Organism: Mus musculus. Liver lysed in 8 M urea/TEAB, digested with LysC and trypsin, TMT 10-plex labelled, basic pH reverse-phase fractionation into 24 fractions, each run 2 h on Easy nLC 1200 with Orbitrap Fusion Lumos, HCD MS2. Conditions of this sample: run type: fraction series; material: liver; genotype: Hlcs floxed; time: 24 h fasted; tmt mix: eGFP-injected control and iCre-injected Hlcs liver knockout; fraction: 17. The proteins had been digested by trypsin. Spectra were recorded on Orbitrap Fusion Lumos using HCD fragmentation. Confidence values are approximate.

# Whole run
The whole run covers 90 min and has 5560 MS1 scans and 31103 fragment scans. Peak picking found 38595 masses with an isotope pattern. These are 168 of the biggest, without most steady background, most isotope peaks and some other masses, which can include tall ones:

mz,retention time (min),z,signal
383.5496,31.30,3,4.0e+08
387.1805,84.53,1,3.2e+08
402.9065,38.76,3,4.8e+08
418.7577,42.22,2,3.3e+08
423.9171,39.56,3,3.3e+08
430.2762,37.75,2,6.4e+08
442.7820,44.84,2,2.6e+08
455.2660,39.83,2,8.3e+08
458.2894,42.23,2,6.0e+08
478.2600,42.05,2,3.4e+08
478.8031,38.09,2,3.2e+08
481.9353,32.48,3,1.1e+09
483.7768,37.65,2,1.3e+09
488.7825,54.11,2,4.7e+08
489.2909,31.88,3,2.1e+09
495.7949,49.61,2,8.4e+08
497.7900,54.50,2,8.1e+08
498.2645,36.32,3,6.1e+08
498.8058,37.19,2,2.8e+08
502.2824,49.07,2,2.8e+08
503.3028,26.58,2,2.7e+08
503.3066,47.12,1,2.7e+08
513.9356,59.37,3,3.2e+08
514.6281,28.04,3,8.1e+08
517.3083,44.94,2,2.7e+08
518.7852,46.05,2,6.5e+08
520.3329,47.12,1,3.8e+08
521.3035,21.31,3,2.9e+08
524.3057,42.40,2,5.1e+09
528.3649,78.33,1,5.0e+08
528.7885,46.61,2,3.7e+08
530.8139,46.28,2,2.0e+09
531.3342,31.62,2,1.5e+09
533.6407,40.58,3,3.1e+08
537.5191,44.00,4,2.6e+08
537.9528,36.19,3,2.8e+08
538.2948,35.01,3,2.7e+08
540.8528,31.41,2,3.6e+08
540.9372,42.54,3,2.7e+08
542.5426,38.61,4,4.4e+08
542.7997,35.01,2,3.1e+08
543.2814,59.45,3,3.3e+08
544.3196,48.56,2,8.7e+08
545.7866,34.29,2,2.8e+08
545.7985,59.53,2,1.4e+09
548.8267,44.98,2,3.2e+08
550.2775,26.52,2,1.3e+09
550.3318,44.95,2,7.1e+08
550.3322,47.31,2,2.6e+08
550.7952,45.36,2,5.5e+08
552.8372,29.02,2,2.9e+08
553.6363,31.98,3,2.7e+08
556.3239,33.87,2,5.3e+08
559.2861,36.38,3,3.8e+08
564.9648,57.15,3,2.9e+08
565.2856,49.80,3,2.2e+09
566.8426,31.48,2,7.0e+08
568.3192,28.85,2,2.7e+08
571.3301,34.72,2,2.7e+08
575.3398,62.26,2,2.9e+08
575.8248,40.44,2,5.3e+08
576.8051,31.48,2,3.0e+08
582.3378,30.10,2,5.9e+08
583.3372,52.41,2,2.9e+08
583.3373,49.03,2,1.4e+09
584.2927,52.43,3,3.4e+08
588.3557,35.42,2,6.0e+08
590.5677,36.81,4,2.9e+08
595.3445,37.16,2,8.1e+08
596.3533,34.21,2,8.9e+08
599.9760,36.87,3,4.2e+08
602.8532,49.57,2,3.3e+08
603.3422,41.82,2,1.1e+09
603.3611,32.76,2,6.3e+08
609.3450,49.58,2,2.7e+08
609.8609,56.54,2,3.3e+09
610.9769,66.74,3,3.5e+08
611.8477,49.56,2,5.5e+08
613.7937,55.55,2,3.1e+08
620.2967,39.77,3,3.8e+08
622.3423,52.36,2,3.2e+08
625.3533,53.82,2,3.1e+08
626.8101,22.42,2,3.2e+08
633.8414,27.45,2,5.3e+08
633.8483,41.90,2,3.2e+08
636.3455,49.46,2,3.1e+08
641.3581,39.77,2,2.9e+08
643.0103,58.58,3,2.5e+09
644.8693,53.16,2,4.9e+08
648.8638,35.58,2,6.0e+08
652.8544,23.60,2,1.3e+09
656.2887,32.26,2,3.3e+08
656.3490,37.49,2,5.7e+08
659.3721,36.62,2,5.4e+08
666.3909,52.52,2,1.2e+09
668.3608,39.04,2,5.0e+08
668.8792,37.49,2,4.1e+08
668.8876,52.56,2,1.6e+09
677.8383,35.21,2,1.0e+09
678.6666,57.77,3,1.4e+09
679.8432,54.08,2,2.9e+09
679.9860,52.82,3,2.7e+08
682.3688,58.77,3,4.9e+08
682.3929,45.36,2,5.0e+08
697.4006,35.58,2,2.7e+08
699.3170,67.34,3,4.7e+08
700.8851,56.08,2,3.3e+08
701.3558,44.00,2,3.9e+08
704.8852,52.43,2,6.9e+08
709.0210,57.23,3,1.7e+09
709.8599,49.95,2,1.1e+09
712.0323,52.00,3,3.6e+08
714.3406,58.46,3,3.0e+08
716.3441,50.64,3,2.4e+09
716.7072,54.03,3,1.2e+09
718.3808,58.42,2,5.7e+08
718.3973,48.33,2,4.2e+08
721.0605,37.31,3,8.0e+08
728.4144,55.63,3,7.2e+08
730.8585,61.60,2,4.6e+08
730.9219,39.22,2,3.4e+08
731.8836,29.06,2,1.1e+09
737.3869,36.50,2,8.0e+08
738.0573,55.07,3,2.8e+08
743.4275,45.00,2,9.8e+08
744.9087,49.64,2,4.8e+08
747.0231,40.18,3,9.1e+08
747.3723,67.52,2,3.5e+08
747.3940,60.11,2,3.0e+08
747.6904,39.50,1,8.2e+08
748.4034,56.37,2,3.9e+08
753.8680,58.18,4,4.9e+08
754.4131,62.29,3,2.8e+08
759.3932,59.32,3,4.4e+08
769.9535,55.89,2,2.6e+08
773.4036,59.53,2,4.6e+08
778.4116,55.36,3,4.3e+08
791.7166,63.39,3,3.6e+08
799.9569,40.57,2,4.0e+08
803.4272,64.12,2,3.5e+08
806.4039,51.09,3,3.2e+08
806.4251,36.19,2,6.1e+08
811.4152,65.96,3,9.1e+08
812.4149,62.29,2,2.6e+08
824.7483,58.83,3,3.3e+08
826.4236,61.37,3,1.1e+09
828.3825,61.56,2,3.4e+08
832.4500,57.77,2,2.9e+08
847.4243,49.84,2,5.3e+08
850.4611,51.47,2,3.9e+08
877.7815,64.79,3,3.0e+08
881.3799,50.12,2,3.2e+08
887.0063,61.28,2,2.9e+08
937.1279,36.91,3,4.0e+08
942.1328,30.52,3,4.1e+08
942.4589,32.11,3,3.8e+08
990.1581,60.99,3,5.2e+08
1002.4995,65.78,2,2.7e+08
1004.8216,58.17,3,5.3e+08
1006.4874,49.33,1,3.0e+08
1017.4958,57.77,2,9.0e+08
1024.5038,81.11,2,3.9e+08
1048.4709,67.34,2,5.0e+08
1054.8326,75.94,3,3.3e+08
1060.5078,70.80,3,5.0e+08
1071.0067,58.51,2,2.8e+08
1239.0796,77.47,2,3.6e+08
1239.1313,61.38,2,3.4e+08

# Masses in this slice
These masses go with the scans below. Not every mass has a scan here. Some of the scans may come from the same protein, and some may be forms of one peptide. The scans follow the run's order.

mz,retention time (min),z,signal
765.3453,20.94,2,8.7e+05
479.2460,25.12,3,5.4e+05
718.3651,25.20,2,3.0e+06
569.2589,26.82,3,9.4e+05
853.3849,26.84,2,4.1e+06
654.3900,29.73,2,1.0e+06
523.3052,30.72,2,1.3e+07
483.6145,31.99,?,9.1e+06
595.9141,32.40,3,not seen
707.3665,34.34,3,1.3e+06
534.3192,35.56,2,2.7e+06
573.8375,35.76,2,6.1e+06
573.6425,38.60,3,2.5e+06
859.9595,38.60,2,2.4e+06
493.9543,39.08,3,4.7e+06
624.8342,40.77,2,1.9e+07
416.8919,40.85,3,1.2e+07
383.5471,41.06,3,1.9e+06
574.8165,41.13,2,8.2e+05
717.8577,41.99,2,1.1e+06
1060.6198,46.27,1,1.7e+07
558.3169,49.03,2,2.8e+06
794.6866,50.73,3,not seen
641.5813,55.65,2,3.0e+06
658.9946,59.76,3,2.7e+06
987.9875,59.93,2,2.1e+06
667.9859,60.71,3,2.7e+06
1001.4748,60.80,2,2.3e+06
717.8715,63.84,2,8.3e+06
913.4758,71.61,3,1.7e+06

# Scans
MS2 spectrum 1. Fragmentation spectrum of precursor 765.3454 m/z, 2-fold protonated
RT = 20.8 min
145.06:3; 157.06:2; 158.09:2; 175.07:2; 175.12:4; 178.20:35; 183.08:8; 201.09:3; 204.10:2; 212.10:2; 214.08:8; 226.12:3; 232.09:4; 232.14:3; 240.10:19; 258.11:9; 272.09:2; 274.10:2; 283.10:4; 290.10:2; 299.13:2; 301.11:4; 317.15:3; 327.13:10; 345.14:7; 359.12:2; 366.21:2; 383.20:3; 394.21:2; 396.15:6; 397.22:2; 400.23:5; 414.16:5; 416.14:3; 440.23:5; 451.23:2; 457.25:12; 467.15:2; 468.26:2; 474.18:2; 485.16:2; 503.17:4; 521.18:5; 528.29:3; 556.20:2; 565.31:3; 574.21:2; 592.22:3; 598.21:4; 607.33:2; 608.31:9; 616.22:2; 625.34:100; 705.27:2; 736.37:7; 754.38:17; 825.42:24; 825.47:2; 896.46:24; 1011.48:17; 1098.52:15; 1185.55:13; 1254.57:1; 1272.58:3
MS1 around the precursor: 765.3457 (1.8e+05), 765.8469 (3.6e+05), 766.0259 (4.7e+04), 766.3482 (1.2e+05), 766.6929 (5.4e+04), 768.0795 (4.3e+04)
Possible identities:
* [Acetyl]-ASGSSSDAAEPAGPAGR, probability 0.99
Protein: Tyrosyl-DNA phosphodiesterase 2 (Tdp2, Q9JJX7)
Matched peaks:
175.12,y(1)
232.14,y(2)
400.23,y(4)
457.25,y(5)
528.29,y(6)
625.34,y(7)
754.38,y(8)
825.42,y(9)
896.46,y(10)
1011.48,y(11)
1098.52,y(12)
1185.55,y(13)
1272.58,y(14)
201.09,b(2)
258.11,b(3)
345.14,b(4)
705.27,b(8)
158.09,y(1)-NH3
383.20,y(4)-NH3
440.23,y(5)-NH3
608.31,y(7)-NH3
736.37,y(8)-H2O
1254.57,y(14)-H2O
183.08,b(2)-H2O
240.10,b(3)-H2O
327.13,b(4)-H2O
414.16,b(5)-H2O
616.22,b(7)-H2O
317.15,a(4)
145.06,int. SG
157.06,int. SS-H2O
175.07,int. SS
214.08,int. SGS-H2O
226.12,int. PAG
232.09,int. SGS
272.09,int. SSD-H2O
274.10,int. SDA
290.10,int. SSD
394.21,int. PAGPA
451.23,int. PAGPAG

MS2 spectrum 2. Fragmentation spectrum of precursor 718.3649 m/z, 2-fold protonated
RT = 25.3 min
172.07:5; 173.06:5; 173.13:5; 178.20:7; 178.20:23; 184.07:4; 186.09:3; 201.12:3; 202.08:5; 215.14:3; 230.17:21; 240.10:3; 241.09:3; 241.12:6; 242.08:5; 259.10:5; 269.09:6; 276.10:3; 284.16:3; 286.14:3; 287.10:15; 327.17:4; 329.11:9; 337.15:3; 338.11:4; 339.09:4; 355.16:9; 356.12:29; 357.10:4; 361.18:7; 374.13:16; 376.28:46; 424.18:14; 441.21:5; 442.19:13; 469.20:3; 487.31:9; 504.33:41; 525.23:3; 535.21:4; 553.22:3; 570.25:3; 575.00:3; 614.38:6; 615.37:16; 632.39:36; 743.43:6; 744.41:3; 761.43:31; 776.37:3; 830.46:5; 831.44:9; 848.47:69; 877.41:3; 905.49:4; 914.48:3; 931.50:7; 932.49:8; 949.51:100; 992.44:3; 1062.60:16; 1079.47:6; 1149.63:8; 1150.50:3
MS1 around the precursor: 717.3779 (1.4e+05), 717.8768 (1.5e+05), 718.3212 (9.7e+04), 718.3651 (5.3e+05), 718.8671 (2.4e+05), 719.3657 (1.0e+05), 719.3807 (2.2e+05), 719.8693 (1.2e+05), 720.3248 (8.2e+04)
Possible identities:
* DGNSLTSEQQK[TMT6plex], probability 0.99
Protein: Lysophospholipid acyltransferase 5 (Lpcat3, Q91V01)
Matched peaks:
376.28,y(1)
504.33,y(2)
632.39,y(3)
761.43,y(4)
848.47,y(5)
949.51,y(6)
1062.60,y(7)
1149.63,y(8)
173.06,b(2)
287.10,b(3)
374.13,b(4)
487.31,y(2)-NH3
614.38,y(3)-H2O
615.37,y(3)-NH3
743.43,y(4)-H2O
744.41,y(4)-NH3
830.46,y(5)-H2O
831.44,y(5)-NH3
931.50,y(6)-H2O
932.49,y(6)-NH3
269.09,b(3)-H2O
356.12,b(4)-H2O
357.10,b(4)-NH3
469.20,b(5)-H2O
570.25,b(6)-H2O
259.10,a(3)
172.07,int. GN
173.13,int. SL-CO
184.07,int. NS-H2O
201.12,int. SL
202.08,int. NS
215.14,int. LT
230.17,cleaved tag

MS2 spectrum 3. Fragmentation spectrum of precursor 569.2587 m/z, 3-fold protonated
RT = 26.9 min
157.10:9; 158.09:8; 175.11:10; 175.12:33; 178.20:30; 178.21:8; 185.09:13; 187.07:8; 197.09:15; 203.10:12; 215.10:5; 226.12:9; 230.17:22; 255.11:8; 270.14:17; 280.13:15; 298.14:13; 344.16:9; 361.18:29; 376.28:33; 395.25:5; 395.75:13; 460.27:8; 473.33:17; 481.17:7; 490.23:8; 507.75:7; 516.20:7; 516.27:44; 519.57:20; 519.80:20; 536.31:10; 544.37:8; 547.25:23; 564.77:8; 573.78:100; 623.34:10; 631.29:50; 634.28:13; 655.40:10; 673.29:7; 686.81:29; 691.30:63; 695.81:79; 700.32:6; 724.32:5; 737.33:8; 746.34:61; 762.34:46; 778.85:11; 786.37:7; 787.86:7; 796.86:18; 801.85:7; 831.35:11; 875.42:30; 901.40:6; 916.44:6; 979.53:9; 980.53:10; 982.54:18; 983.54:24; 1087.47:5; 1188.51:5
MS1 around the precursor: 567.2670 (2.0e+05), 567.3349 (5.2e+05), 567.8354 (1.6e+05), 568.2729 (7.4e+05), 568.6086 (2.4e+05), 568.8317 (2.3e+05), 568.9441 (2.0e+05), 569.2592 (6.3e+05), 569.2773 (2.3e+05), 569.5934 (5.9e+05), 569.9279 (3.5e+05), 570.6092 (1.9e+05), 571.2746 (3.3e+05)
Possible identities:
* [Acetyl]-ATTEDDRLAGSGEGER, probability 0.99
Protein: Geranylgeranyl transferase type-1 subunit beta (Pggt1b, Q8BUY9)
Matched peaks:
175.12,y(1)
361.18,y(3)
490.23,y(4)
547.25,y(5)
634.28,y(6)
691.30,y(7)
762.34,y(8)
875.42,y(9)
516.27,y(10)++
573.78,y(11)++
631.29,y(12)++
695.81,y(13)++
746.34,y(14)++
796.86,y(15)++
215.10,b(2)
831.35,b(7)
673.29,b(13)++
158.09,y(1)-NH3
344.16,y(3)-NH3
507.75,y(10)-NH3++
564.77,y(11)-H2O++
686.81,y(13)-H2O++
737.33,y(14)-H2O++
787.86,y(15)-H2O++
197.09,b(2)-H2O
298.14,b(3)-H2O
175.11,int. TT-CO
185.09,int. TT-H2O
187.07,int. GE
203.10,int. TT
516.20,int. EDDR

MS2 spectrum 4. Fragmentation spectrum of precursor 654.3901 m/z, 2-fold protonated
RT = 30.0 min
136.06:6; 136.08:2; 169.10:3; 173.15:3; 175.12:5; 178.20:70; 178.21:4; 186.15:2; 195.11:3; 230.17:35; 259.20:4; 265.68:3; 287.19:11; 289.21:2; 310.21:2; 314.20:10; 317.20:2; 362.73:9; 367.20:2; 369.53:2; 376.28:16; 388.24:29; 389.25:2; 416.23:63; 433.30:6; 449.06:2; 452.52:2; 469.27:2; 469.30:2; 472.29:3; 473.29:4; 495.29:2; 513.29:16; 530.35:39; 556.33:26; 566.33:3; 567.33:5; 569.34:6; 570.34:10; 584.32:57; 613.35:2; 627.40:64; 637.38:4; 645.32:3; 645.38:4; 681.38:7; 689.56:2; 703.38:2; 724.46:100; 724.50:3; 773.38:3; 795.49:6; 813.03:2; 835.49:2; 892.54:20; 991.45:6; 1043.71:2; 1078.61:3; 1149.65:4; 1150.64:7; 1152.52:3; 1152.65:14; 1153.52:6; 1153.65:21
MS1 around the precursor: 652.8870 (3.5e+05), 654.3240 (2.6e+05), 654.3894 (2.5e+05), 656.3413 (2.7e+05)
Possible identities:
* [TMT6plex]-GEPAPPPGK[TMT6plex], probability 0.99
Protein: Zinc finger CCCH domain-containing protein 18 (Zc3h18, Q0P678)
Matched peaks:
376.28,y(1)
433.30,y(2)
530.35,y(3)
627.40,y(4)
314.20,y(4)++
724.46,y(5)
362.73,y(5)++
795.49,y(6)
892.54,y(7)
287.19,b(1)
416.23,b(2)
513.29,b(3)
584.32,b(4)
681.38,b(5)
259.20,a(1)
388.24,a(2)
556.33,a(4)
645.38,prec-H2O++
169.10,int. PA
195.11,int. PP
230.17,cleaved tag

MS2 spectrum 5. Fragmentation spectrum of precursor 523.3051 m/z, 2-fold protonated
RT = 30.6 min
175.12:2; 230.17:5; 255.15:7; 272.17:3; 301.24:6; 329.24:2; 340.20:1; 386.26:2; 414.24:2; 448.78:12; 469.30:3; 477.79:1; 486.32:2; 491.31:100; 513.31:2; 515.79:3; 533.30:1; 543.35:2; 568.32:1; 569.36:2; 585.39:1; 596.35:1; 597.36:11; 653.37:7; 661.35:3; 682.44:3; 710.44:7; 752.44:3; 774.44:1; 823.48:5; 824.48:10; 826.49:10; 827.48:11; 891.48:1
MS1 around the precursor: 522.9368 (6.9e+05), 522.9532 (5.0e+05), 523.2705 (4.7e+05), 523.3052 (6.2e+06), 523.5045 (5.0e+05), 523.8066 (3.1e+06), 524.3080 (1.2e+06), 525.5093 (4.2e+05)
Possible identities:
* [TMT6plex]-VGM[Oxidation]QIPR, probability 0.90
Protein: NADH-ubiquinone oxidoreductase 75 kDa subunit, mitochondrial (Ndufs1, Q91VD9)
Matched peaks:
175.12,y(1)
272.17,y(2)
513.31,y(4)
329.24,b(1)
386.26,b(2)
533.30,b(3)
661.35,b(4)
774.44,b(5)
255.15,y(2)-NH3
596.35,y(5)-CH4SO
653.37,y(6)-CH4SO
469.30,b(3)-CH4SO
597.36,b(4)-CH4SO
710.44,b(5)-CH4SO
301.24,a(1)
491.31,prec-CH4SO++
230.17,cleaved tag

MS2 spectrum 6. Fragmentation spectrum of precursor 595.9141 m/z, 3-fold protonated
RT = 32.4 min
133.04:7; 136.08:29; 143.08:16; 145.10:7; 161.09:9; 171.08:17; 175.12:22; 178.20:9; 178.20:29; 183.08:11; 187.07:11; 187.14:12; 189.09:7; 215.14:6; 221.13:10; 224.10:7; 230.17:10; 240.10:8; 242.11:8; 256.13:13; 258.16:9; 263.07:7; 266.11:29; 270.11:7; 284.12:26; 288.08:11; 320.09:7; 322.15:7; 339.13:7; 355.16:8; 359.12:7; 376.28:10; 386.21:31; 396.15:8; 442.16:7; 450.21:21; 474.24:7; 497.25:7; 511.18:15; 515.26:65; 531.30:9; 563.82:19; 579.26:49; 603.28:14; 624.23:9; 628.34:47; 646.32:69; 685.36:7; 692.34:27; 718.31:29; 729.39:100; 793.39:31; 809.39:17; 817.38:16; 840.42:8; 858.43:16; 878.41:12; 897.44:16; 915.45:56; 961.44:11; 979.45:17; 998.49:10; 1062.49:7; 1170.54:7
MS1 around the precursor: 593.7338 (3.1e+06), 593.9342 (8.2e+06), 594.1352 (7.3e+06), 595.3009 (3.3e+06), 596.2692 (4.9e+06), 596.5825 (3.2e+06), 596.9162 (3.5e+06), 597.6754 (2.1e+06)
Possible identities:
* [Acetyl]-ASTADGDM[Oxidation]GETLEQM[Oxidation]R, probability 0.90
Protein: Lysophospholipid acyltransferase 5 (Lpcat3, Q91V01)
Matched peaks:
175.12,y(1)
322.15,y(2)
450.21,y(3)
579.26,y(4)
692.34,y(5)
793.39,y(6)
979.45,y(8)
258.16,y(2)-CH4SO
386.21,y(3)-CH4SO
515.26,y(4)-CH4SO
628.34,y(5)-CH4SO
729.39,y(6)-CH4SO
858.43,y(7)-CH4SO
915.45,y(8)-CH4SO
961.44,y(8)-H2O
1062.49,y(9)-CH4SO
183.08,b(2)-H2O
284.12,b(3)-H2O
355.16,b(4)-H2O
288.08,int. DGD
320.09,int. GDM[Oxidation]
359.12,int. ADGD

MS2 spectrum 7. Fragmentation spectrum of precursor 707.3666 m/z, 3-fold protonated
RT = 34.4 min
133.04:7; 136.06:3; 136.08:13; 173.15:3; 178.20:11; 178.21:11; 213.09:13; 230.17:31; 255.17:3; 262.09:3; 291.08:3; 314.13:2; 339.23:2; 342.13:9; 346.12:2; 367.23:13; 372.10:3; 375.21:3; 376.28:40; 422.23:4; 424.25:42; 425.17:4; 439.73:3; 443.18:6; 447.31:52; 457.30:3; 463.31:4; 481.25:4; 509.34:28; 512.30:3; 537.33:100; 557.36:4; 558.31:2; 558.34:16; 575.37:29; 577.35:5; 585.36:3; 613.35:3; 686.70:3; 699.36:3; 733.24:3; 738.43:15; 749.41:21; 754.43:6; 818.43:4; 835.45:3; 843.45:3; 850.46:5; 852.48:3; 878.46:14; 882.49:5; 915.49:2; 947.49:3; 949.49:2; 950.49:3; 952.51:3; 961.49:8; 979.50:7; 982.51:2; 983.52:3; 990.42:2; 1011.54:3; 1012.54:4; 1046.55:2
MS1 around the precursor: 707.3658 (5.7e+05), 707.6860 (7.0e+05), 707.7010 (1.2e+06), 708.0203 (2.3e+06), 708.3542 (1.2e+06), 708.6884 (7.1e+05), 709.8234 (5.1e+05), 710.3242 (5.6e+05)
Possible identities:
* [TMT6plex]-M[Oxidation]QALEQYPAHENSK[TMT6plex], probability 0.90
Protein: mRNA cap guanine-N(7) methyltransferase (Rnmt, Q9D0L8)
Matched peaks:
376.28,y(1)
463.31,y(2)
577.35,y(3)
843.45,y(5)
422.23,y(5)++
1011.54,y(7)
818.43,b(5)
512.30,b(3)-CH4SO
754.43,b(5)-CH4SO
882.49,b(6)-CH4SO
136.08,Imm-Y
230.17,cleaved tag
1012.54,y(7) 13C

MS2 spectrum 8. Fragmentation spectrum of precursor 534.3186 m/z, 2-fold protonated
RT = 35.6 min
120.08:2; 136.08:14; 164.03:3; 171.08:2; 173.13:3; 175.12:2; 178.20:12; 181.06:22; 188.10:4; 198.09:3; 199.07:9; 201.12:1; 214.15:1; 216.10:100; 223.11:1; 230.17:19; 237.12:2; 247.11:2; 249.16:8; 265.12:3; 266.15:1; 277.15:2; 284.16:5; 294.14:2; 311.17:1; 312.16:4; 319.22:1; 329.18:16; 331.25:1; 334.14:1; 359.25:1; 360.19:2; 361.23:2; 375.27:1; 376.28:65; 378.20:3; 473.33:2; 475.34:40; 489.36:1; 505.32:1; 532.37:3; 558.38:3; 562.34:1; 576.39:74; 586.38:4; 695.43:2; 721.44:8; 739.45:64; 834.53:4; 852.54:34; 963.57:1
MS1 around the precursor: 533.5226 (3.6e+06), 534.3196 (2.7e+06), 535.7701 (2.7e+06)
Possible identities:
* SQLYTVK[TMT6plex], probability 0.99
Protein: Delta(14)-sterol reductase LBR (Lbr, Q3U9G9)
Matched peaks:
376.28,y(1)
475.34,y(2)
576.39,y(3)
739.45,y(4)
852.54,y(5)
216.10,b(2)
329.18,b(3)
359.25,y(1)-NH3
558.38,y(3)-H2O
721.44,y(4)-H2O
361.23,y(4)-H2O++
834.53,y(5)-H2O
963.57,y(6)-NH3
198.09,b(2)-H2O
199.07,b(2)-NH3
311.17,b(3)-H2O
312.16,b(3)-NH3
188.10,a(2)
173.13,int. TV-CO
201.12,int. TV
237.12,int. YT-CO
247.11,int. YT-H2O
249.16,int. LY-CO
265.12,int. YT
277.15,int. LY
360.19,int. LYT-H2O
378.20,int. LYT
136.08,Imm-Y
230.17,cleaved tag

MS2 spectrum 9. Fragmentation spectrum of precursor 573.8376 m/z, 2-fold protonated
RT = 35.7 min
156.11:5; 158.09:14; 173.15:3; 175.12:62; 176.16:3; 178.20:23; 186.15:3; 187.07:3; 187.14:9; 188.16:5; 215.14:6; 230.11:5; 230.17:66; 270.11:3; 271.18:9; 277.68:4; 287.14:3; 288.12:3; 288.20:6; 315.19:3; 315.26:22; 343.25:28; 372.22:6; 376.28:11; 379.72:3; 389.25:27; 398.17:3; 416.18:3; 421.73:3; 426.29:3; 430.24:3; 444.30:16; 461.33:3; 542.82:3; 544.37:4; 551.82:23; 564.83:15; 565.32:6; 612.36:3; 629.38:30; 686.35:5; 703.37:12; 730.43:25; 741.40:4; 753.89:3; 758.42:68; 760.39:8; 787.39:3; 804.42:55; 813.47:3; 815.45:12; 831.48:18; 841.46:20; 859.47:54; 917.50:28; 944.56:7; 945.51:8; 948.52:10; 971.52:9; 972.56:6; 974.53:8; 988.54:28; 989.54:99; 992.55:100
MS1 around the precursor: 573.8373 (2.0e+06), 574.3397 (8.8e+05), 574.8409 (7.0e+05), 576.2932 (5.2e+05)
Possible identities:
* [TMT6plex]-LTQGETLR, probability 0.99
Protein: Delta(24)-sterol reductase (Dhcr24, Q8VCH6)
Matched peaks:
175.12,y(1)
288.20,y(2)
389.25,y(3)
703.37,y(6)
804.42,y(7)
343.25,b(1)
444.30,b(2)
629.38,b(4)
758.42,b(5)
859.47,b(6)
972.56,b(7)
158.09,y(1)-NH3
271.18,y(2)-NH3
372.22,y(3)-NH3
686.35,y(6)-NH3
787.39,y(7)-NH3
426.29,b(2)-H2O
612.36,b(4)-NH3
741.40,b(5)-NH3
841.46,b(6)-H2O
315.26,a(1)
544.37,a(3)
730.43,a(5)
831.48,a(6)
944.56,a(7)
564.83,prec-H2O++
565.32,prec-NH3++
187.07,int. GE
187.14,int. TL-CO
215.14,int. TL
230.11,int. TQ
270.11,int. GET-H2O
287.14,int. TQG
288.12,int. GET
416.18,int. TQGE
230.17,cleaved tag

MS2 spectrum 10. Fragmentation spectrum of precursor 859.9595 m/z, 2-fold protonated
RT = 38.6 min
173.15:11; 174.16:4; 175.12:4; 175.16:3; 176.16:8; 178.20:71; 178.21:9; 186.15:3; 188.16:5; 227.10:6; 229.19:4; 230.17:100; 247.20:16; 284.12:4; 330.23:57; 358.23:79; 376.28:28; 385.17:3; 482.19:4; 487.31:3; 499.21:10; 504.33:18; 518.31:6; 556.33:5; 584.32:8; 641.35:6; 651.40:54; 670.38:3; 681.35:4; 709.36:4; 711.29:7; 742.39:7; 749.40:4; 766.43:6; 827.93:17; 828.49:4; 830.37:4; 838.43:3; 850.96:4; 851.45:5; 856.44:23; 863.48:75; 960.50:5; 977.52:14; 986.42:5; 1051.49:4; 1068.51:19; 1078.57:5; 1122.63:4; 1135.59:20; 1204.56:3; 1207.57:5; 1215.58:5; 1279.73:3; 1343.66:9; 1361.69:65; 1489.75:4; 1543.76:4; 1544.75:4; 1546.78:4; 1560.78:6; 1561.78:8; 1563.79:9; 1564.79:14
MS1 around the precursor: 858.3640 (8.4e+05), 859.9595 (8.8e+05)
Possible identities:
* [TMT6plex]-QPEGTNPDFQK[TMT6plex], probability 0.99
Protein: G protein-regulated inducer of neurite outgrowth 3 (Gprin3, Q8BWS5)
Matched peaks:
376.28,y(1)
504.33,y(2)
651.40,y(3)
766.43,y(4)
863.48,y(5)
977.52,y(6)
1078.57,y(7)
1135.59,y(8)
1361.69,y(10)
681.35,y(10)++
358.23,b(1)
584.32,b(3)
641.35,b(4)
742.39,b(5)
856.44,b(6)
1068.51,b(8)
1215.58,b(9)
487.31,y(2)-NH3
749.40,y(4)-NH3
960.50,y(6)-NH3
838.43,b(6)-H2O
1051.49,b(8)-NH3
330.23,a(1)
556.33,a(3)
850.96,prec-H2O++
851.45,prec-NH3++
227.10,int. PE
284.12,int. PEG
385.17,int. PEGT
499.21,int. PEGTN
230.17,cleaved tag

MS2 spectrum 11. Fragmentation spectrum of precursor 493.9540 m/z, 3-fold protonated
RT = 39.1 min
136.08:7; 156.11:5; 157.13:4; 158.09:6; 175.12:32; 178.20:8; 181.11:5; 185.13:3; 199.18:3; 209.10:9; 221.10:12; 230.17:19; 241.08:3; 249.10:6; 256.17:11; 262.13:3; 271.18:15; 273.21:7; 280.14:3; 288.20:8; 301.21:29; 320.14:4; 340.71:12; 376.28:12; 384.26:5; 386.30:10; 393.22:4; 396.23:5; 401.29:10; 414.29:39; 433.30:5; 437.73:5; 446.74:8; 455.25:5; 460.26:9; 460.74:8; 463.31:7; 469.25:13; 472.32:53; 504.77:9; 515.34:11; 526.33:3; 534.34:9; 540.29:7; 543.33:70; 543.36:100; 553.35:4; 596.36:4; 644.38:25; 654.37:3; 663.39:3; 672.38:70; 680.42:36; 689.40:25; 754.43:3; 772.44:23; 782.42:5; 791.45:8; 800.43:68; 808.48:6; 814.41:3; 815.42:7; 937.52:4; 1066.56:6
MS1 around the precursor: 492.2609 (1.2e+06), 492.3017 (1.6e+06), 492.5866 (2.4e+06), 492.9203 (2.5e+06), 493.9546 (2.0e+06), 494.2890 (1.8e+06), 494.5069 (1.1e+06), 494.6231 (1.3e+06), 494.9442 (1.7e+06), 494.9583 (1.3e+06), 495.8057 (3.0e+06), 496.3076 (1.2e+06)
Possible identities:
* [TMT6plex]-AIEEQHAALLR, probability 0.99
Protein: Spectrin alpha chain, erythrocytic 1 (Spta1, P08032)
Matched peaks:
175.12,y(1)
288.20,y(2)
401.29,y(3)
472.32,y(4)
543.36,y(5)
680.42,y(6)
340.71,y(6)++
808.48,y(7)
937.52,y(8)
1066.56,y(9)
301.21,b(1)
414.29,b(2)
543.33,b(3)
672.38,b(4)
800.43,b(5)
469.25,b(6)++
504.77,b(7)++
540.29,b(8)++
158.09,y(1)-NH3
271.18,y(2)-NH3
384.26,y(3)-NH3
526.33,y(5)-NH3
663.39,y(6)-NH3
791.45,y(7)-NH3
396.23,y(7)-NH3++
460.26,y(8)-H2O++
654.37,b(4)-H2O
782.42,b(5)-H2O
460.74,b(6)-NH3++
273.21,a(1)
386.30,a(2)
515.34,a(3)
644.38,a(4)
772.44,a(5)
157.13,int. AL-CO
181.11,int. HA-CO
185.13,int. AL
209.10,int. HA
256.17,int. AAL
280.14,int. HAA
393.22,int. HAAL
230.17,cleaved tag

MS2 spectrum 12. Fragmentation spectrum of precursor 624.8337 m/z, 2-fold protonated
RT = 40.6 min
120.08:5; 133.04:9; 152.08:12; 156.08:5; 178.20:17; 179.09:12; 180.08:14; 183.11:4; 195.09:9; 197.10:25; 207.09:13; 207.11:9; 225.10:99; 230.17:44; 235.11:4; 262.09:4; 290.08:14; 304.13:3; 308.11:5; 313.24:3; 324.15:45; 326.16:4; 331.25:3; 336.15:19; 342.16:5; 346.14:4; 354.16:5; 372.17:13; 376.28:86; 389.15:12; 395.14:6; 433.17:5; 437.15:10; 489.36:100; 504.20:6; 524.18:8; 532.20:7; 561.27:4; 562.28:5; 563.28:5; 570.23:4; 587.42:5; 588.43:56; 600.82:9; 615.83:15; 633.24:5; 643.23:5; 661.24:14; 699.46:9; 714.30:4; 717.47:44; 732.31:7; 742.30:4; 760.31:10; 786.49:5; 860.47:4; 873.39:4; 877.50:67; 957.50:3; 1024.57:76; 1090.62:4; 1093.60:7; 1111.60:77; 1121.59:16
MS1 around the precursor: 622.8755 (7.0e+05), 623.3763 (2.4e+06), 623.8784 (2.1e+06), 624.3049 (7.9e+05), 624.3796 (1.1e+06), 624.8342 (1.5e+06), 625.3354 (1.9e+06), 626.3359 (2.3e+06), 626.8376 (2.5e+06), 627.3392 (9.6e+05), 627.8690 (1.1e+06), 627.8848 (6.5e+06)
Possible identities:
* HSFC[Carbamidomethyl]EVLK[TMT6plex], probability 0.99
Protein: NADH-ubiquinone oxidoreductase 75 kDa subunit, mitochondrial (Ndufs1, Q91VD9)
Matched peaks:
376.28,y(1)
489.36,y(2)
588.43,y(3)
717.47,y(4)
877.50,y(5)
1024.57,y(6)
1111.60,y(7)
225.10,b(2)
372.17,b(3)
532.20,b(4)
661.24,b(5)
760.31,b(6)
873.39,b(7)
699.46,y(4)-H2O
860.47,y(5)-NH3
1093.60,y(7)-H2O
207.09,b(2)-H2O
354.16,b(3)-H2O
643.23,b(5)-H2O
742.30,b(6)-H2O
197.10,a(2)
504.20,a(4)
633.24,a(5)
732.31,a(6)
615.83,prec-H2O++
207.11,int. SF-CO
235.11,int. SF
262.09,int. C[Carbamidomethyl]E-CO
290.08,int. C[Carbamidomethyl]E
308.11,int. FC[Carbamidomethyl]
389.15,int. C[Carbamidomethyl]EV
395.14,int. SFC[Carbamidomethyl]
437.15,int. FC[Carbamidomethyl]E
524.18,int. SFC[Carbamidomethyl]E
120.08,Imm-F
133.04,Imm-C(cam)
230.17,cleaved tag

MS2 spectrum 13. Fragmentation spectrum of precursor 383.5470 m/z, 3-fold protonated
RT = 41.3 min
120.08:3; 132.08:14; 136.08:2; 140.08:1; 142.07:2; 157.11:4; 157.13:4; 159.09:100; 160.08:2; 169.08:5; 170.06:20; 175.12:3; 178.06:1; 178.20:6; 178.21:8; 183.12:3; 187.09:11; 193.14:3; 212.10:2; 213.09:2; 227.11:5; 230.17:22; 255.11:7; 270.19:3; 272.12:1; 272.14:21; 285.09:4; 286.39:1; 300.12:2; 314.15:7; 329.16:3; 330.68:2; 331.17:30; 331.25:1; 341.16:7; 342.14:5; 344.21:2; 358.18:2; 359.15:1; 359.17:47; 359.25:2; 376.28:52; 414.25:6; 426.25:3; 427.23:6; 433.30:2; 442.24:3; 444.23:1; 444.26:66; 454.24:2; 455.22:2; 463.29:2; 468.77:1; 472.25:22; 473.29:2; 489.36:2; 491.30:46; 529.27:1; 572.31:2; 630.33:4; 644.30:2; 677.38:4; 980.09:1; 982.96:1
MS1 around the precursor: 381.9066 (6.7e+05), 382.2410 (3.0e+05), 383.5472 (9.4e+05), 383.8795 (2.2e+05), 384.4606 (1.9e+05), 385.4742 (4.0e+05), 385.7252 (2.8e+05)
Possible identities:
* RDSLWDK[TMT6plex], probability 0.99
Protein: Long-chain-fatty-acid--CoA ligase 5 (Acsl5, Q8JZR0)
Matched peaks:
376.28,y(1)
491.30,y(2)
677.38,y(3)
272.14,b(2)
359.17,b(3)
472.25,b(4)
359.25,y(1)-NH3
473.29,y(2)-H2O
330.68,y(3)-NH3++
255.11,b(2)-NH3
341.16,b(3)-H2O
342.14,b(3)-NH3
454.24,b(4)-H2O
455.22,b(4)-NH3
331.17,a(3)
444.26,a(4)
159.09,Imm-W
230.17,cleaved tag

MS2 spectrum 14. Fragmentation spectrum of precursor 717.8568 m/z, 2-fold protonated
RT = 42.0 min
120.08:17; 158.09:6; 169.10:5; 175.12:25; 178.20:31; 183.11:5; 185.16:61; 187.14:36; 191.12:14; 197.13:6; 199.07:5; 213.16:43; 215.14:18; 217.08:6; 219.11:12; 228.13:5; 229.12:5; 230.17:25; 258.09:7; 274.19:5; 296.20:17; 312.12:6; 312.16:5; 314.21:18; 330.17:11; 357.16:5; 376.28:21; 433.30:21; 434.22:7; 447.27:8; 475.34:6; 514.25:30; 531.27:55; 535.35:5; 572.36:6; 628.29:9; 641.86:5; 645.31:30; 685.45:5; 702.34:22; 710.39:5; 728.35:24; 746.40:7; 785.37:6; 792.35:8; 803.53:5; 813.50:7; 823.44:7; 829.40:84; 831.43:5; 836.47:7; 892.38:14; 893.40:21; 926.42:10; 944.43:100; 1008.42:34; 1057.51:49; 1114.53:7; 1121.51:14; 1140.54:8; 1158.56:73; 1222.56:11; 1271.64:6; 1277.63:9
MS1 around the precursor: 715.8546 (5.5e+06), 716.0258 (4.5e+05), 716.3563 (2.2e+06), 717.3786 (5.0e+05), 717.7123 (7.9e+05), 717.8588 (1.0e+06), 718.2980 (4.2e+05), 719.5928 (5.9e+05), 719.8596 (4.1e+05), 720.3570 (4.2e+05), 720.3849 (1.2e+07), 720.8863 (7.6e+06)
Possible identities:
* VLTLDTM[Oxidation]NPC[Carbamidomethyl]VR, probability 0.99
Protein: Alanine aminotransferase 1 (Gpt, Q8QZR5)
Matched peaks:
175.12,y(1)
274.19,y(2)
434.22,y(3)
531.27,y(4)
645.31,y(5)
792.35,y(6)
893.40,y(7)
1008.42,y(8)
1121.51,y(9)
1222.56,y(10)
213.16,b(2)
314.21,b(3)
158.09,y(1)-NH3
514.25,y(4)-NH3
628.29,y(5)-NH3
728.35,y(6)-CH4SO
829.40,y(7)-CH4SO
944.43,y(8)-CH4SO
1057.51,y(9)-CH4SO
1158.56,y(10)-CH4SO
1271.64,y(11)-CH4SO
296.20,b(3)-H2O
185.16,a(2)
312.16,int. TLD-H2O
330.17,int. TLD
357.16,int. PC[Carbamidomethyl]V

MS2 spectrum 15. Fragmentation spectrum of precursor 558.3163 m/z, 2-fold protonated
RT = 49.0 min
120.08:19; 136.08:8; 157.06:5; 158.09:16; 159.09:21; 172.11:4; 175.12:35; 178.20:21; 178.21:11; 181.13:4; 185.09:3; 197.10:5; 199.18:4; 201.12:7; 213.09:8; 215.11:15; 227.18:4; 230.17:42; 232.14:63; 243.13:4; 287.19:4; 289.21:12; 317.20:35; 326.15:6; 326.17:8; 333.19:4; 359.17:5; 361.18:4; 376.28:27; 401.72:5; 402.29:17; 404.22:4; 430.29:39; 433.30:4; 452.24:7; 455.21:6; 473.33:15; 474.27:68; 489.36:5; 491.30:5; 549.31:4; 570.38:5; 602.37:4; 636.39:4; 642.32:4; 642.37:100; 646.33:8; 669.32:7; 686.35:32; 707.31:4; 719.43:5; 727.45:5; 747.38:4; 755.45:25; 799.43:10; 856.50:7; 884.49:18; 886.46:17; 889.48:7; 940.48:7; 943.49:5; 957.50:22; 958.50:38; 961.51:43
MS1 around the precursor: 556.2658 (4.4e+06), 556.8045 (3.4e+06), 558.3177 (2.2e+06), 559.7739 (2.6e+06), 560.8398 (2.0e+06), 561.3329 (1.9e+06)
Possible identities:
* [TMT6plex]-SLPDLEGR, probability 0.99
Protein: 26S proteasome regulatory subunit 7 (Psmc2, P46471)
Matched peaks:
175.12,y(1)
232.14,y(2)
361.18,y(3)
474.27,y(4)
686.35,y(6)
799.43,y(7)
317.20,b(1)
430.29,b(2)
642.37,b(4)
755.45,b(5)
884.49,b(6)
158.09,y(1)-NH3
215.11,y(2)-NH3
669.32,y(6)-NH3
289.21,a(1)
402.29,a(2)
727.45,a(5)
856.50,a(6)
549.31,prec-H2O++
185.09,int. PD-CO
213.09,int. PD
243.13,int. LE
326.17,int. LPD
455.21,int. PDLE
230.17,cleaved tag

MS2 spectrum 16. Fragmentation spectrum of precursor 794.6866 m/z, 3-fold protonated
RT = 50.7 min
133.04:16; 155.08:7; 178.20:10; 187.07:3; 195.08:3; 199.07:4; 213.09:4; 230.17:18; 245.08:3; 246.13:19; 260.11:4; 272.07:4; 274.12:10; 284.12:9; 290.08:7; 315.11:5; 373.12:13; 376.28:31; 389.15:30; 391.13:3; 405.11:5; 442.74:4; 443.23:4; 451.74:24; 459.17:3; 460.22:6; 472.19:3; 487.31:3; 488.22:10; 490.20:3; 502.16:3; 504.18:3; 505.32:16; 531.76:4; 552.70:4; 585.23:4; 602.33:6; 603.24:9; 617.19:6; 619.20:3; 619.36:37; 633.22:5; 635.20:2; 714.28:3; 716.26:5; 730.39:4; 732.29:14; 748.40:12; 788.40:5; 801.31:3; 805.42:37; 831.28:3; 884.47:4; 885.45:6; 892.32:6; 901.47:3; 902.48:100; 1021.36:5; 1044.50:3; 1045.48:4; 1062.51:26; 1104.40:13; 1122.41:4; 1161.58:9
Possible identities:
* C[Carbamidomethyl]LDVDEC[Carbamidomethyl]ETVVC[Carbamidomethyl]PGENEK[TMT6plex], probability 0.99
Protein: Protein disulfide isomerase Creld1 (Creld1, Q91XD7)
Matched peaks:
376.28,y(1)
505.32,y(2)
619.36,y(3)
748.40,y(4)
805.42,y(5)
902.48,y(6)
451.74,y(6)++
1062.51,y(7)
531.76,y(7)++
1161.58,y(8)
274.12,b(2)
389.15,b(3)
488.22,b(4)
603.24,b(5)
732.29,b(6)
892.32,b(7)
1021.36,b(8)
1122.41,b(9)
487.31,y(2)-H2O
602.33,y(3)-NH3
730.39,y(4)-H2O
788.40,y(5)-NH3
884.47,y(6)-H2O
885.45,y(6)-NH3
442.74,y(6)-H2O++
443.23,y(6)-NH3++
1044.50,y(7)-H2O
1045.48,y(7)-NH3
585.23,b(5)-H2O
714.28,b(6)-H2O
1104.40,b(9)-H2O
133.04,a(1)
246.13,a(2)
460.22,a(4)
155.08,int. PG
187.07,int. GE
245.08,int. DE
260.11,int. VC[Carbamidomethyl]
272.07,int. EC[Carbamidomethyl]-H2O
284.12,int. PGE
290.08,int. EC[Carbamidomethyl]
315.11,int. C[Carbamidomethyl]PG
373.12,int. C[Carbamidomethyl]ET-H2O
391.13,int. C[Carbamidomethyl]ET
405.11,int. DEC[Carbamidomethyl]
459.17,int. DVDE
490.20,int. C[Carbamidomethyl]ETV
504.18,int. VDEC[Carbamidomethyl]
230.17,cleaved tag

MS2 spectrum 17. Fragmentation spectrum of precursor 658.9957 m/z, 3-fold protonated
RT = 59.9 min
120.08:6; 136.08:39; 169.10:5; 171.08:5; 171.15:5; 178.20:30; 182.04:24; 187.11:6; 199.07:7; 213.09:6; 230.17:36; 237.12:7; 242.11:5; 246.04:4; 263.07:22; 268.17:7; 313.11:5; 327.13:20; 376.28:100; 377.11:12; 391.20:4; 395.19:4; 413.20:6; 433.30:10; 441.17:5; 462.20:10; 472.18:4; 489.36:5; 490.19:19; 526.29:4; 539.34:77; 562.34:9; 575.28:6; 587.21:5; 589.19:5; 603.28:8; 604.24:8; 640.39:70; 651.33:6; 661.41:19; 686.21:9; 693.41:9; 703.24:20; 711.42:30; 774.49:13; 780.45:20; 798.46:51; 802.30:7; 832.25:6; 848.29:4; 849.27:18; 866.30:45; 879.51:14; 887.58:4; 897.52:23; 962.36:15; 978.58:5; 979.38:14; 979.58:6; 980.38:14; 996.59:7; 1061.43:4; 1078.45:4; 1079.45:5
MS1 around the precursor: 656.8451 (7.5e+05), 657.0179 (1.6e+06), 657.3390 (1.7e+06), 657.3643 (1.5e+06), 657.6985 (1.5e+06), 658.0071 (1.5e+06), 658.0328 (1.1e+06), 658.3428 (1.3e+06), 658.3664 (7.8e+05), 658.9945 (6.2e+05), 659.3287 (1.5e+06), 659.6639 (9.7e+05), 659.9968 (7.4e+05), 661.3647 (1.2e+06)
Possible identities:
* DM[Oxidation]NPDNYLVVSATYK[TMT6plex], probability 0.99
Protein: Growth arrest-specific protein 2 (Gas2, P11862)
Matched peaks:
376.28,y(1)
539.34,y(2)
640.39,y(3)
711.42,y(4)
798.46,y(5)
897.52,y(6)
996.59,y(7)
263.07,b(2)
377.11,b(3)
589.19,b(5)
703.24,b(6)
866.30,b(7)
979.38,b(8)
1078.45,b(9)
693.41,y(4)-H2O
780.45,y(5)-H2O
879.51,y(6)-H2O
978.58,y(7)-H2O
199.07,b(2)-CH4SO
313.11,b(3)-CH4SO
686.21,b(6)-NH3
802.30,b(7)-CH4SO
848.29,b(7)-H2O
849.27,b(7)-NH3
962.36,b(8)-NH3
1061.43,b(9)-NH3
169.10,int. VS-H2O
187.11,int. VS
213.09,int. PD
327.13,int. NPD
391.20,int. NYL
441.17,int. NPDN
490.19,int. PDNY
603.28,int. PDNYL
136.08,Imm-Y
230.17,cleaved tag
980.38,b(8) 13C
1079.45,b(9) 13C

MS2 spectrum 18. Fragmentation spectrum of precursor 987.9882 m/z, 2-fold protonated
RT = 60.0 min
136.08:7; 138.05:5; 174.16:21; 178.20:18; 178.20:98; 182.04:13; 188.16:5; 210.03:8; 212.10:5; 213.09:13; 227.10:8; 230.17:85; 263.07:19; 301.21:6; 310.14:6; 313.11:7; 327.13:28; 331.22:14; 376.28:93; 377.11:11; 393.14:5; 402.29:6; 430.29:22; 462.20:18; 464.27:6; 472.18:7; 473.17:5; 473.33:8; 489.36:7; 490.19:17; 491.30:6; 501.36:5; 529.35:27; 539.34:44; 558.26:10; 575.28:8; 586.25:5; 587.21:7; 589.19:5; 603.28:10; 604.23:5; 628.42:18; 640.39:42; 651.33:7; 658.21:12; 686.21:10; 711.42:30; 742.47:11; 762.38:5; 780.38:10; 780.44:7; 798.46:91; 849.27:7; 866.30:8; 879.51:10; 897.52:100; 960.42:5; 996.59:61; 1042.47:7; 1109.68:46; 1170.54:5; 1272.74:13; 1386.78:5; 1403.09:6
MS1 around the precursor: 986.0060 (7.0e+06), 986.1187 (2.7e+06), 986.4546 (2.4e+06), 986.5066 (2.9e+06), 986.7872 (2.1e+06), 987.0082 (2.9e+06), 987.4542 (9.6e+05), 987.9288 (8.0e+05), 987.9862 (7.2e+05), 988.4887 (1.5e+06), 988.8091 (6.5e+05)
Same neutral mass as scan 17, in a different charge state and at about the same time. Shared peaks include scan 17's b(7), y(1), y(2), y(3), y(4), y(5), y(6) and y(7).
Possible identities:
* DM[Oxidation]NPDNYLVVSATYK[TMT6plex], probability 0.99
Protein: Growth arrest-specific protein 2 (Gas2, P11862)
Matched peaks:
376.28,y(1)
539.34,y(2)
640.39,y(3)
711.42,y(4)
798.46,y(5)
897.52,y(6)
996.59,y(7)
1109.68,y(8)
1272.74,y(9)
1386.78,y(10)
263.07,b(2)
377.11,b(3)
589.19,b(5)
866.30,b(7)
780.44,y(5)-H2O
879.51,y(6)-H2O
313.11,b(3)-CH4SO
686.21,b(6)-NH3
849.27,b(7)-NH3
212.10,int. NP
213.09,int. PD
327.13,int. NPD
393.14,int. DNY
490.19,int. PDNY
603.28,int. PDNYL
136.08,Imm-Y
230.17,cleaved tag

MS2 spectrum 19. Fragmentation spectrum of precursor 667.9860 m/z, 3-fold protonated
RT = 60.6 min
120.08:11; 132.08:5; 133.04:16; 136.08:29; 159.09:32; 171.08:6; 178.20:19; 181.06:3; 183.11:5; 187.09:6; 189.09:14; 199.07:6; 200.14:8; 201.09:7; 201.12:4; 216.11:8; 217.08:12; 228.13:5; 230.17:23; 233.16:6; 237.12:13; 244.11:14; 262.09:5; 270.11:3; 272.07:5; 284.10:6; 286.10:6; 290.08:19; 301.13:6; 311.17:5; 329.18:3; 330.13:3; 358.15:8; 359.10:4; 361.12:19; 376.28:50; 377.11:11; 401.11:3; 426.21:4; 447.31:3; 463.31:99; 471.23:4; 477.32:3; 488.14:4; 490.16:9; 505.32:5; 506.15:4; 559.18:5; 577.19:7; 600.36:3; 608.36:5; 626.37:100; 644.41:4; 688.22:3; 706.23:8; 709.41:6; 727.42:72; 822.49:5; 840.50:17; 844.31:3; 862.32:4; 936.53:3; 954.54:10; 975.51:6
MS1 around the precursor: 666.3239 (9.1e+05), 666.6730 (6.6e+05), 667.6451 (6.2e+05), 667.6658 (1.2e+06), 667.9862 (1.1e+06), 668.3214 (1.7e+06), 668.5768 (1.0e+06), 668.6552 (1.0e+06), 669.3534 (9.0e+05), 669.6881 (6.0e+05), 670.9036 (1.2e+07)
Possible identities:
* SEC[Carbamidomethyl]EAEVGWNLTYSK[TMT6plex], probability 0.99
Protein: START domain-containing protein 10 (Stard10, Q9JMD3)
Matched peaks:
376.28,y(1)
463.31,y(2)
626.37,y(3)
727.42,y(4)
840.50,y(5)
954.54,y(6)
217.08,b(2)
377.11,b(3)
506.15,b(4)
577.19,b(5)
706.23,b(6)
862.32,b(8)
608.36,y(3)-H2O
709.41,y(4)-H2O
822.49,y(5)-H2O
936.53,y(6)-H2O
199.07,b(2)-H2O
359.10,b(3)-H2O
488.14,b(4)-H2O
559.18,b(5)-H2O
688.22,b(6)-H2O
844.31,b(8)-H2O
189.09,a(2)
200.14,int. NL-CO
201.09,int. EA
216.11,int. GW-CO
228.13,int. NL
244.11,int. GW
262.09,int. EC[Carbamidomethyl]-CO
272.07,int. EC[Carbamidomethyl]-H2O
290.08,int. EC[Carbamidomethyl]
301.13,int. WN
311.17,int. NLT-H2O
329.18,int. NLT
330.13,int. EAE
358.15,int. GWN
361.12,int. C[Carbamidomethyl]EA
471.23,int. GWNL
490.16,int. EC[Carbamidomethyl]EA
133.04,Imm-C(cam)
136.08,Imm-Y
159.09,Imm-W
230.17,cleaved tag

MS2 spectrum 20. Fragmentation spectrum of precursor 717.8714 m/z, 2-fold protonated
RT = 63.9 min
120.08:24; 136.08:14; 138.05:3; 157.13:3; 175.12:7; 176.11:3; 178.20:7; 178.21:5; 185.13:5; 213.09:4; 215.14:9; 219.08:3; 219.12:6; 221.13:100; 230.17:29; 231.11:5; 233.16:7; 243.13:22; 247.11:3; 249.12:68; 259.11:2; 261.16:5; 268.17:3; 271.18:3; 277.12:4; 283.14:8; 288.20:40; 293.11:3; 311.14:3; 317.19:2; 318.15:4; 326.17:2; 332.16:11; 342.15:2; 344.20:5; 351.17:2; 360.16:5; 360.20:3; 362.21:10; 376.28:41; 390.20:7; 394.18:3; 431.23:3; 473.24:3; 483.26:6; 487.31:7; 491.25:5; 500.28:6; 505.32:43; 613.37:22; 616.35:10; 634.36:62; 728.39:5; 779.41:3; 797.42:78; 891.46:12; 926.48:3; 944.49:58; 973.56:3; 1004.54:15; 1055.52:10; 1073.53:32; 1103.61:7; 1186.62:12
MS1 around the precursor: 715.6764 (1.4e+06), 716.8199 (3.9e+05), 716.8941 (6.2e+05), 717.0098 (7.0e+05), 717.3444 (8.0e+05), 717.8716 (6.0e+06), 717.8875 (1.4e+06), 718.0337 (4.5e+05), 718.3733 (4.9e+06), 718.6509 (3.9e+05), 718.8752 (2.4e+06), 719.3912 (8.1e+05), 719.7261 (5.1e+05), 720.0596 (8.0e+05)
Possible identities:
* TFLEFYEEK[TMT6plex], probability 0.99
Protein: mRNA cap guanine-N(7) methyltransferase (Rnmt, Q9D0L8)
Matched peaks:
376.28,y(1)
505.32,y(2)
634.36,y(3)
797.42,y(4)
944.49,y(5)
1073.53,y(6)
1186.62,y(7)
249.12,b(2)
362.21,b(3)
491.25,b(4)
487.31,y(2)-H2O
616.35,y(3)-H2O
779.41,y(4)-H2O
926.48,y(5)-H2O
1055.52,y(6)-H2O
231.11,b(2)-H2O
344.20,b(3)-H2O
473.24,b(4)-H2O
221.13,a(2)
215.14,int. LE-CO
233.16,int. FL-CO
243.13,int. LE
259.11,int. EF-H2O
261.16,int. FL
277.12,int. EF
283.14,int. FY-CO
293.11,int. YE
311.14,int. FY
390.20,int. FLE
120.08,Imm-F
136.08,Imm-Y
230.17,cleaved tag

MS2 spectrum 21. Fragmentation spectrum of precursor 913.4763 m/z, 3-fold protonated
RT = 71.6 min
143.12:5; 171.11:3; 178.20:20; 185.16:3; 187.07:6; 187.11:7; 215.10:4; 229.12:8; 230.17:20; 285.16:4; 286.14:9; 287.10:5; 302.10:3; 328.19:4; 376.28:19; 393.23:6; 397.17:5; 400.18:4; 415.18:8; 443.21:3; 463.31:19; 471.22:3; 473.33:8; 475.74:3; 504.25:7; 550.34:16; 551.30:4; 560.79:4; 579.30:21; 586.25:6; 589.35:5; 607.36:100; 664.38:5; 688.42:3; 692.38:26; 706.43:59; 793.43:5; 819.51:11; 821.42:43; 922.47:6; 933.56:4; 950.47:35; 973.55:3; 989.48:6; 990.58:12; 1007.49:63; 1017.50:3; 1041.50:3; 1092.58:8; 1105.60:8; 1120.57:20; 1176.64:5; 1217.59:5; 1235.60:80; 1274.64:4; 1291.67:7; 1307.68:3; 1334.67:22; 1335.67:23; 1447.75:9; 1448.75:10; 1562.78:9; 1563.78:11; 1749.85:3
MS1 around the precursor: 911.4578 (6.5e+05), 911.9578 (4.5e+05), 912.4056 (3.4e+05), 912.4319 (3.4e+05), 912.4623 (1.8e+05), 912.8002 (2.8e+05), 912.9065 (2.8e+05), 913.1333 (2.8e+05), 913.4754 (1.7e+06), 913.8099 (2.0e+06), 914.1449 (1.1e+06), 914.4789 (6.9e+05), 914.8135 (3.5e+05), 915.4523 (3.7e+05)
Possible identities:
* [TMT6plex]-YGELEEGIDVLDADGNLVGSSK[TMT6plex], probability 0.99
Protein: Sideroflexin-5 (Sfxn5, Q925N0)
Matched peaks:
376.28,y(1)
463.31,y(2)
550.34,y(3)
607.36,y(4)
706.43,y(5)
819.51,y(6)
933.56,y(7)
990.58,y(8)
1105.60,y(9)
1176.64,y(10)
1291.67,y(11)
393.23,b(1)
579.30,b(3)
692.38,b(4)
821.42,b(5)
950.47,b(6)
1007.49,b(7)
1120.57,b(8)
1235.60,b(9)
1334.67,b(10)
1447.75,b(11)
1562.78,b(12)
589.35,y(4)-H2O
688.42,y(5)-H2O
973.55,y(8)-NH3
1274.64,y(11)-NH3
989.48,b(7)-H2O
1217.59,b(9)-H2O
551.30,a(3)
664.38,a(4)
793.43,a(5)
922.47,a(6)
1092.58,a(8)
143.12,int. GI-CO
171.11,int. GI
187.07,int. GE
187.11,int. DV-CO
215.10,int. DV
229.12,int. ID
285.16,int. GNL
286.14,int. GID
287.10,int. DGN
302.10,int. DAD
328.19,int. IDV
400.18,int. DGNL
415.18,int. EGID
443.21,int. DVLD
230.17,cleaved tag
1335.67,b(10) 13C
1448.75,b(11) 13C
1563.78,b(12) 13C

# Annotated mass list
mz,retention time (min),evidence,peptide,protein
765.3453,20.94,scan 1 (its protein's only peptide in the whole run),[Acetyl]-ASGSSSDAAEPAGPAGR,Tdp2 (rests on one peptide)
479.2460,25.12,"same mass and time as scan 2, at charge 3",DGNSLTSEQQK[TMT6plex],Lpcat3
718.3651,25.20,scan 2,DGNSLTSEQQK[TMT6plex],Lpcat3
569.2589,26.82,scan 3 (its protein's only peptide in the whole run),[Acetyl]-ATTEDDRLAGSGEGER,Pggt1b (rests on one peptide)
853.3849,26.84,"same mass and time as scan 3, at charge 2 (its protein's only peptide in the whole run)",[Acetyl]-ATTEDDRLAGSGEGER,Pggt1b (rests on one peptide)
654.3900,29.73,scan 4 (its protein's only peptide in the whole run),[TMT6plex]-GEPAPPPGK[TMT6plex],Zc3h18 (rests on one peptide)
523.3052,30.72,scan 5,[TMT6plex]-VGM[Oxidation]QIPR,Ndufs1
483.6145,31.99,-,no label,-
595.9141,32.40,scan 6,[Acetyl]-ASTADGDM[Oxidation]GETLEQM[Oxidation]R,Lpcat3
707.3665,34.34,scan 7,[TMT6plex]-M[Oxidation]QALEQYPAHENSK[TMT6plex],Rnmt
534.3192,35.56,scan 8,SQLYTVK[TMT6plex],Lbr
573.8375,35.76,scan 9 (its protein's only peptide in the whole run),[TMT6plex]-LTQGETLR,Dhcr24 (rests on one peptide)
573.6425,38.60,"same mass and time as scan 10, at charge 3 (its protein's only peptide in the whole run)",[TMT6plex]-QPEGTNPDFQK[TMT6plex],Gprin3 (rests on one peptide)
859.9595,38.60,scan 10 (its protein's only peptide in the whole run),[TMT6plex]-QPEGTNPDFQK[TMT6plex],Gprin3 (rests on one peptide)
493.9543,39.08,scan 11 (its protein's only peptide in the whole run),[TMT6plex]-AIEEQHAALLR,Spta1 (rests on one peptide)
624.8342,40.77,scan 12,HSFC[Carbamidomethyl]EVLK[TMT6plex],Ndufs1
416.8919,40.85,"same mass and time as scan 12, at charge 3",HSFC[Carbamidomethyl]EVLK[TMT6plex],Ndufs1
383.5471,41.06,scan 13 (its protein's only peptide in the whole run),RDSLWDK[TMT6plex],Acsl5 (rests on one peptide)
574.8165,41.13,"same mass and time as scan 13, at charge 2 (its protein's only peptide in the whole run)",RDSLWDK[TMT6plex],Acsl5 (rests on one peptide)
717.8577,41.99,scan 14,VLTLDTM[Oxidation]NPC[Carbamidomethyl]VR,Gpt
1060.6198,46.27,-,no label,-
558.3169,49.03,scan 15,[TMT6plex]-SLPDLEGR,Psmc2
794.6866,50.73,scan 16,C[Carbamidomethyl]LDVDEC[Carbamidomethyl]ETVVC[Carbamidomethyl]PGENEK[TMT6plex],Creld1
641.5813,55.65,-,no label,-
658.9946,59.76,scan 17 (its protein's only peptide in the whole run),DM[Oxidation]NPDNYLVVSATYK[TMT6plex],Gas2 (rests on one peptide)
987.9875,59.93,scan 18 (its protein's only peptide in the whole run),DM[Oxidation]NPDNYLVVSATYK[TMT6plex],Gas2 (rests on one peptide)
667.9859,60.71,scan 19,SEC[Carbamidomethyl]EAEVGWNLTYSK[TMT6plex],Stard10
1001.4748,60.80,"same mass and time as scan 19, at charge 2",SEC[Carbamidomethyl]EAEVGWNLTYSK[TMT6plex],Stard10
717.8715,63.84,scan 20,TFLEFYEEK[TMT6plex],Rnmt
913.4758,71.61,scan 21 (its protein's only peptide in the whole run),[TMT6plex]-YGELEEGIDVLDADGNLVGSSK[TMT6plex],Sfxn5 (rests on one peptide)

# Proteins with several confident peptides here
- Scans 2 and 6: 2 peptides of Lysophospholipid acyltransferase 5 (Lpcat3, Q91V01). These scans cover residues 2-17 and 165-175 of its 487 residues.
- Scans 5 and 12: 2 peptides of NADH-ubiquinone oxidoreductase 75 kDa subunit, mitochondrial (Ndufs1, Q91VD9). These scans cover residues 56-62 and 460-467 of its 727 residues.
- Scans 7 and 20: 2 peptides of mRNA cap guanine-N(7) methyltransferase (Rnmt, Q9D0L8). These scans cover residues 383-391 and 404-417 of its 465 residues.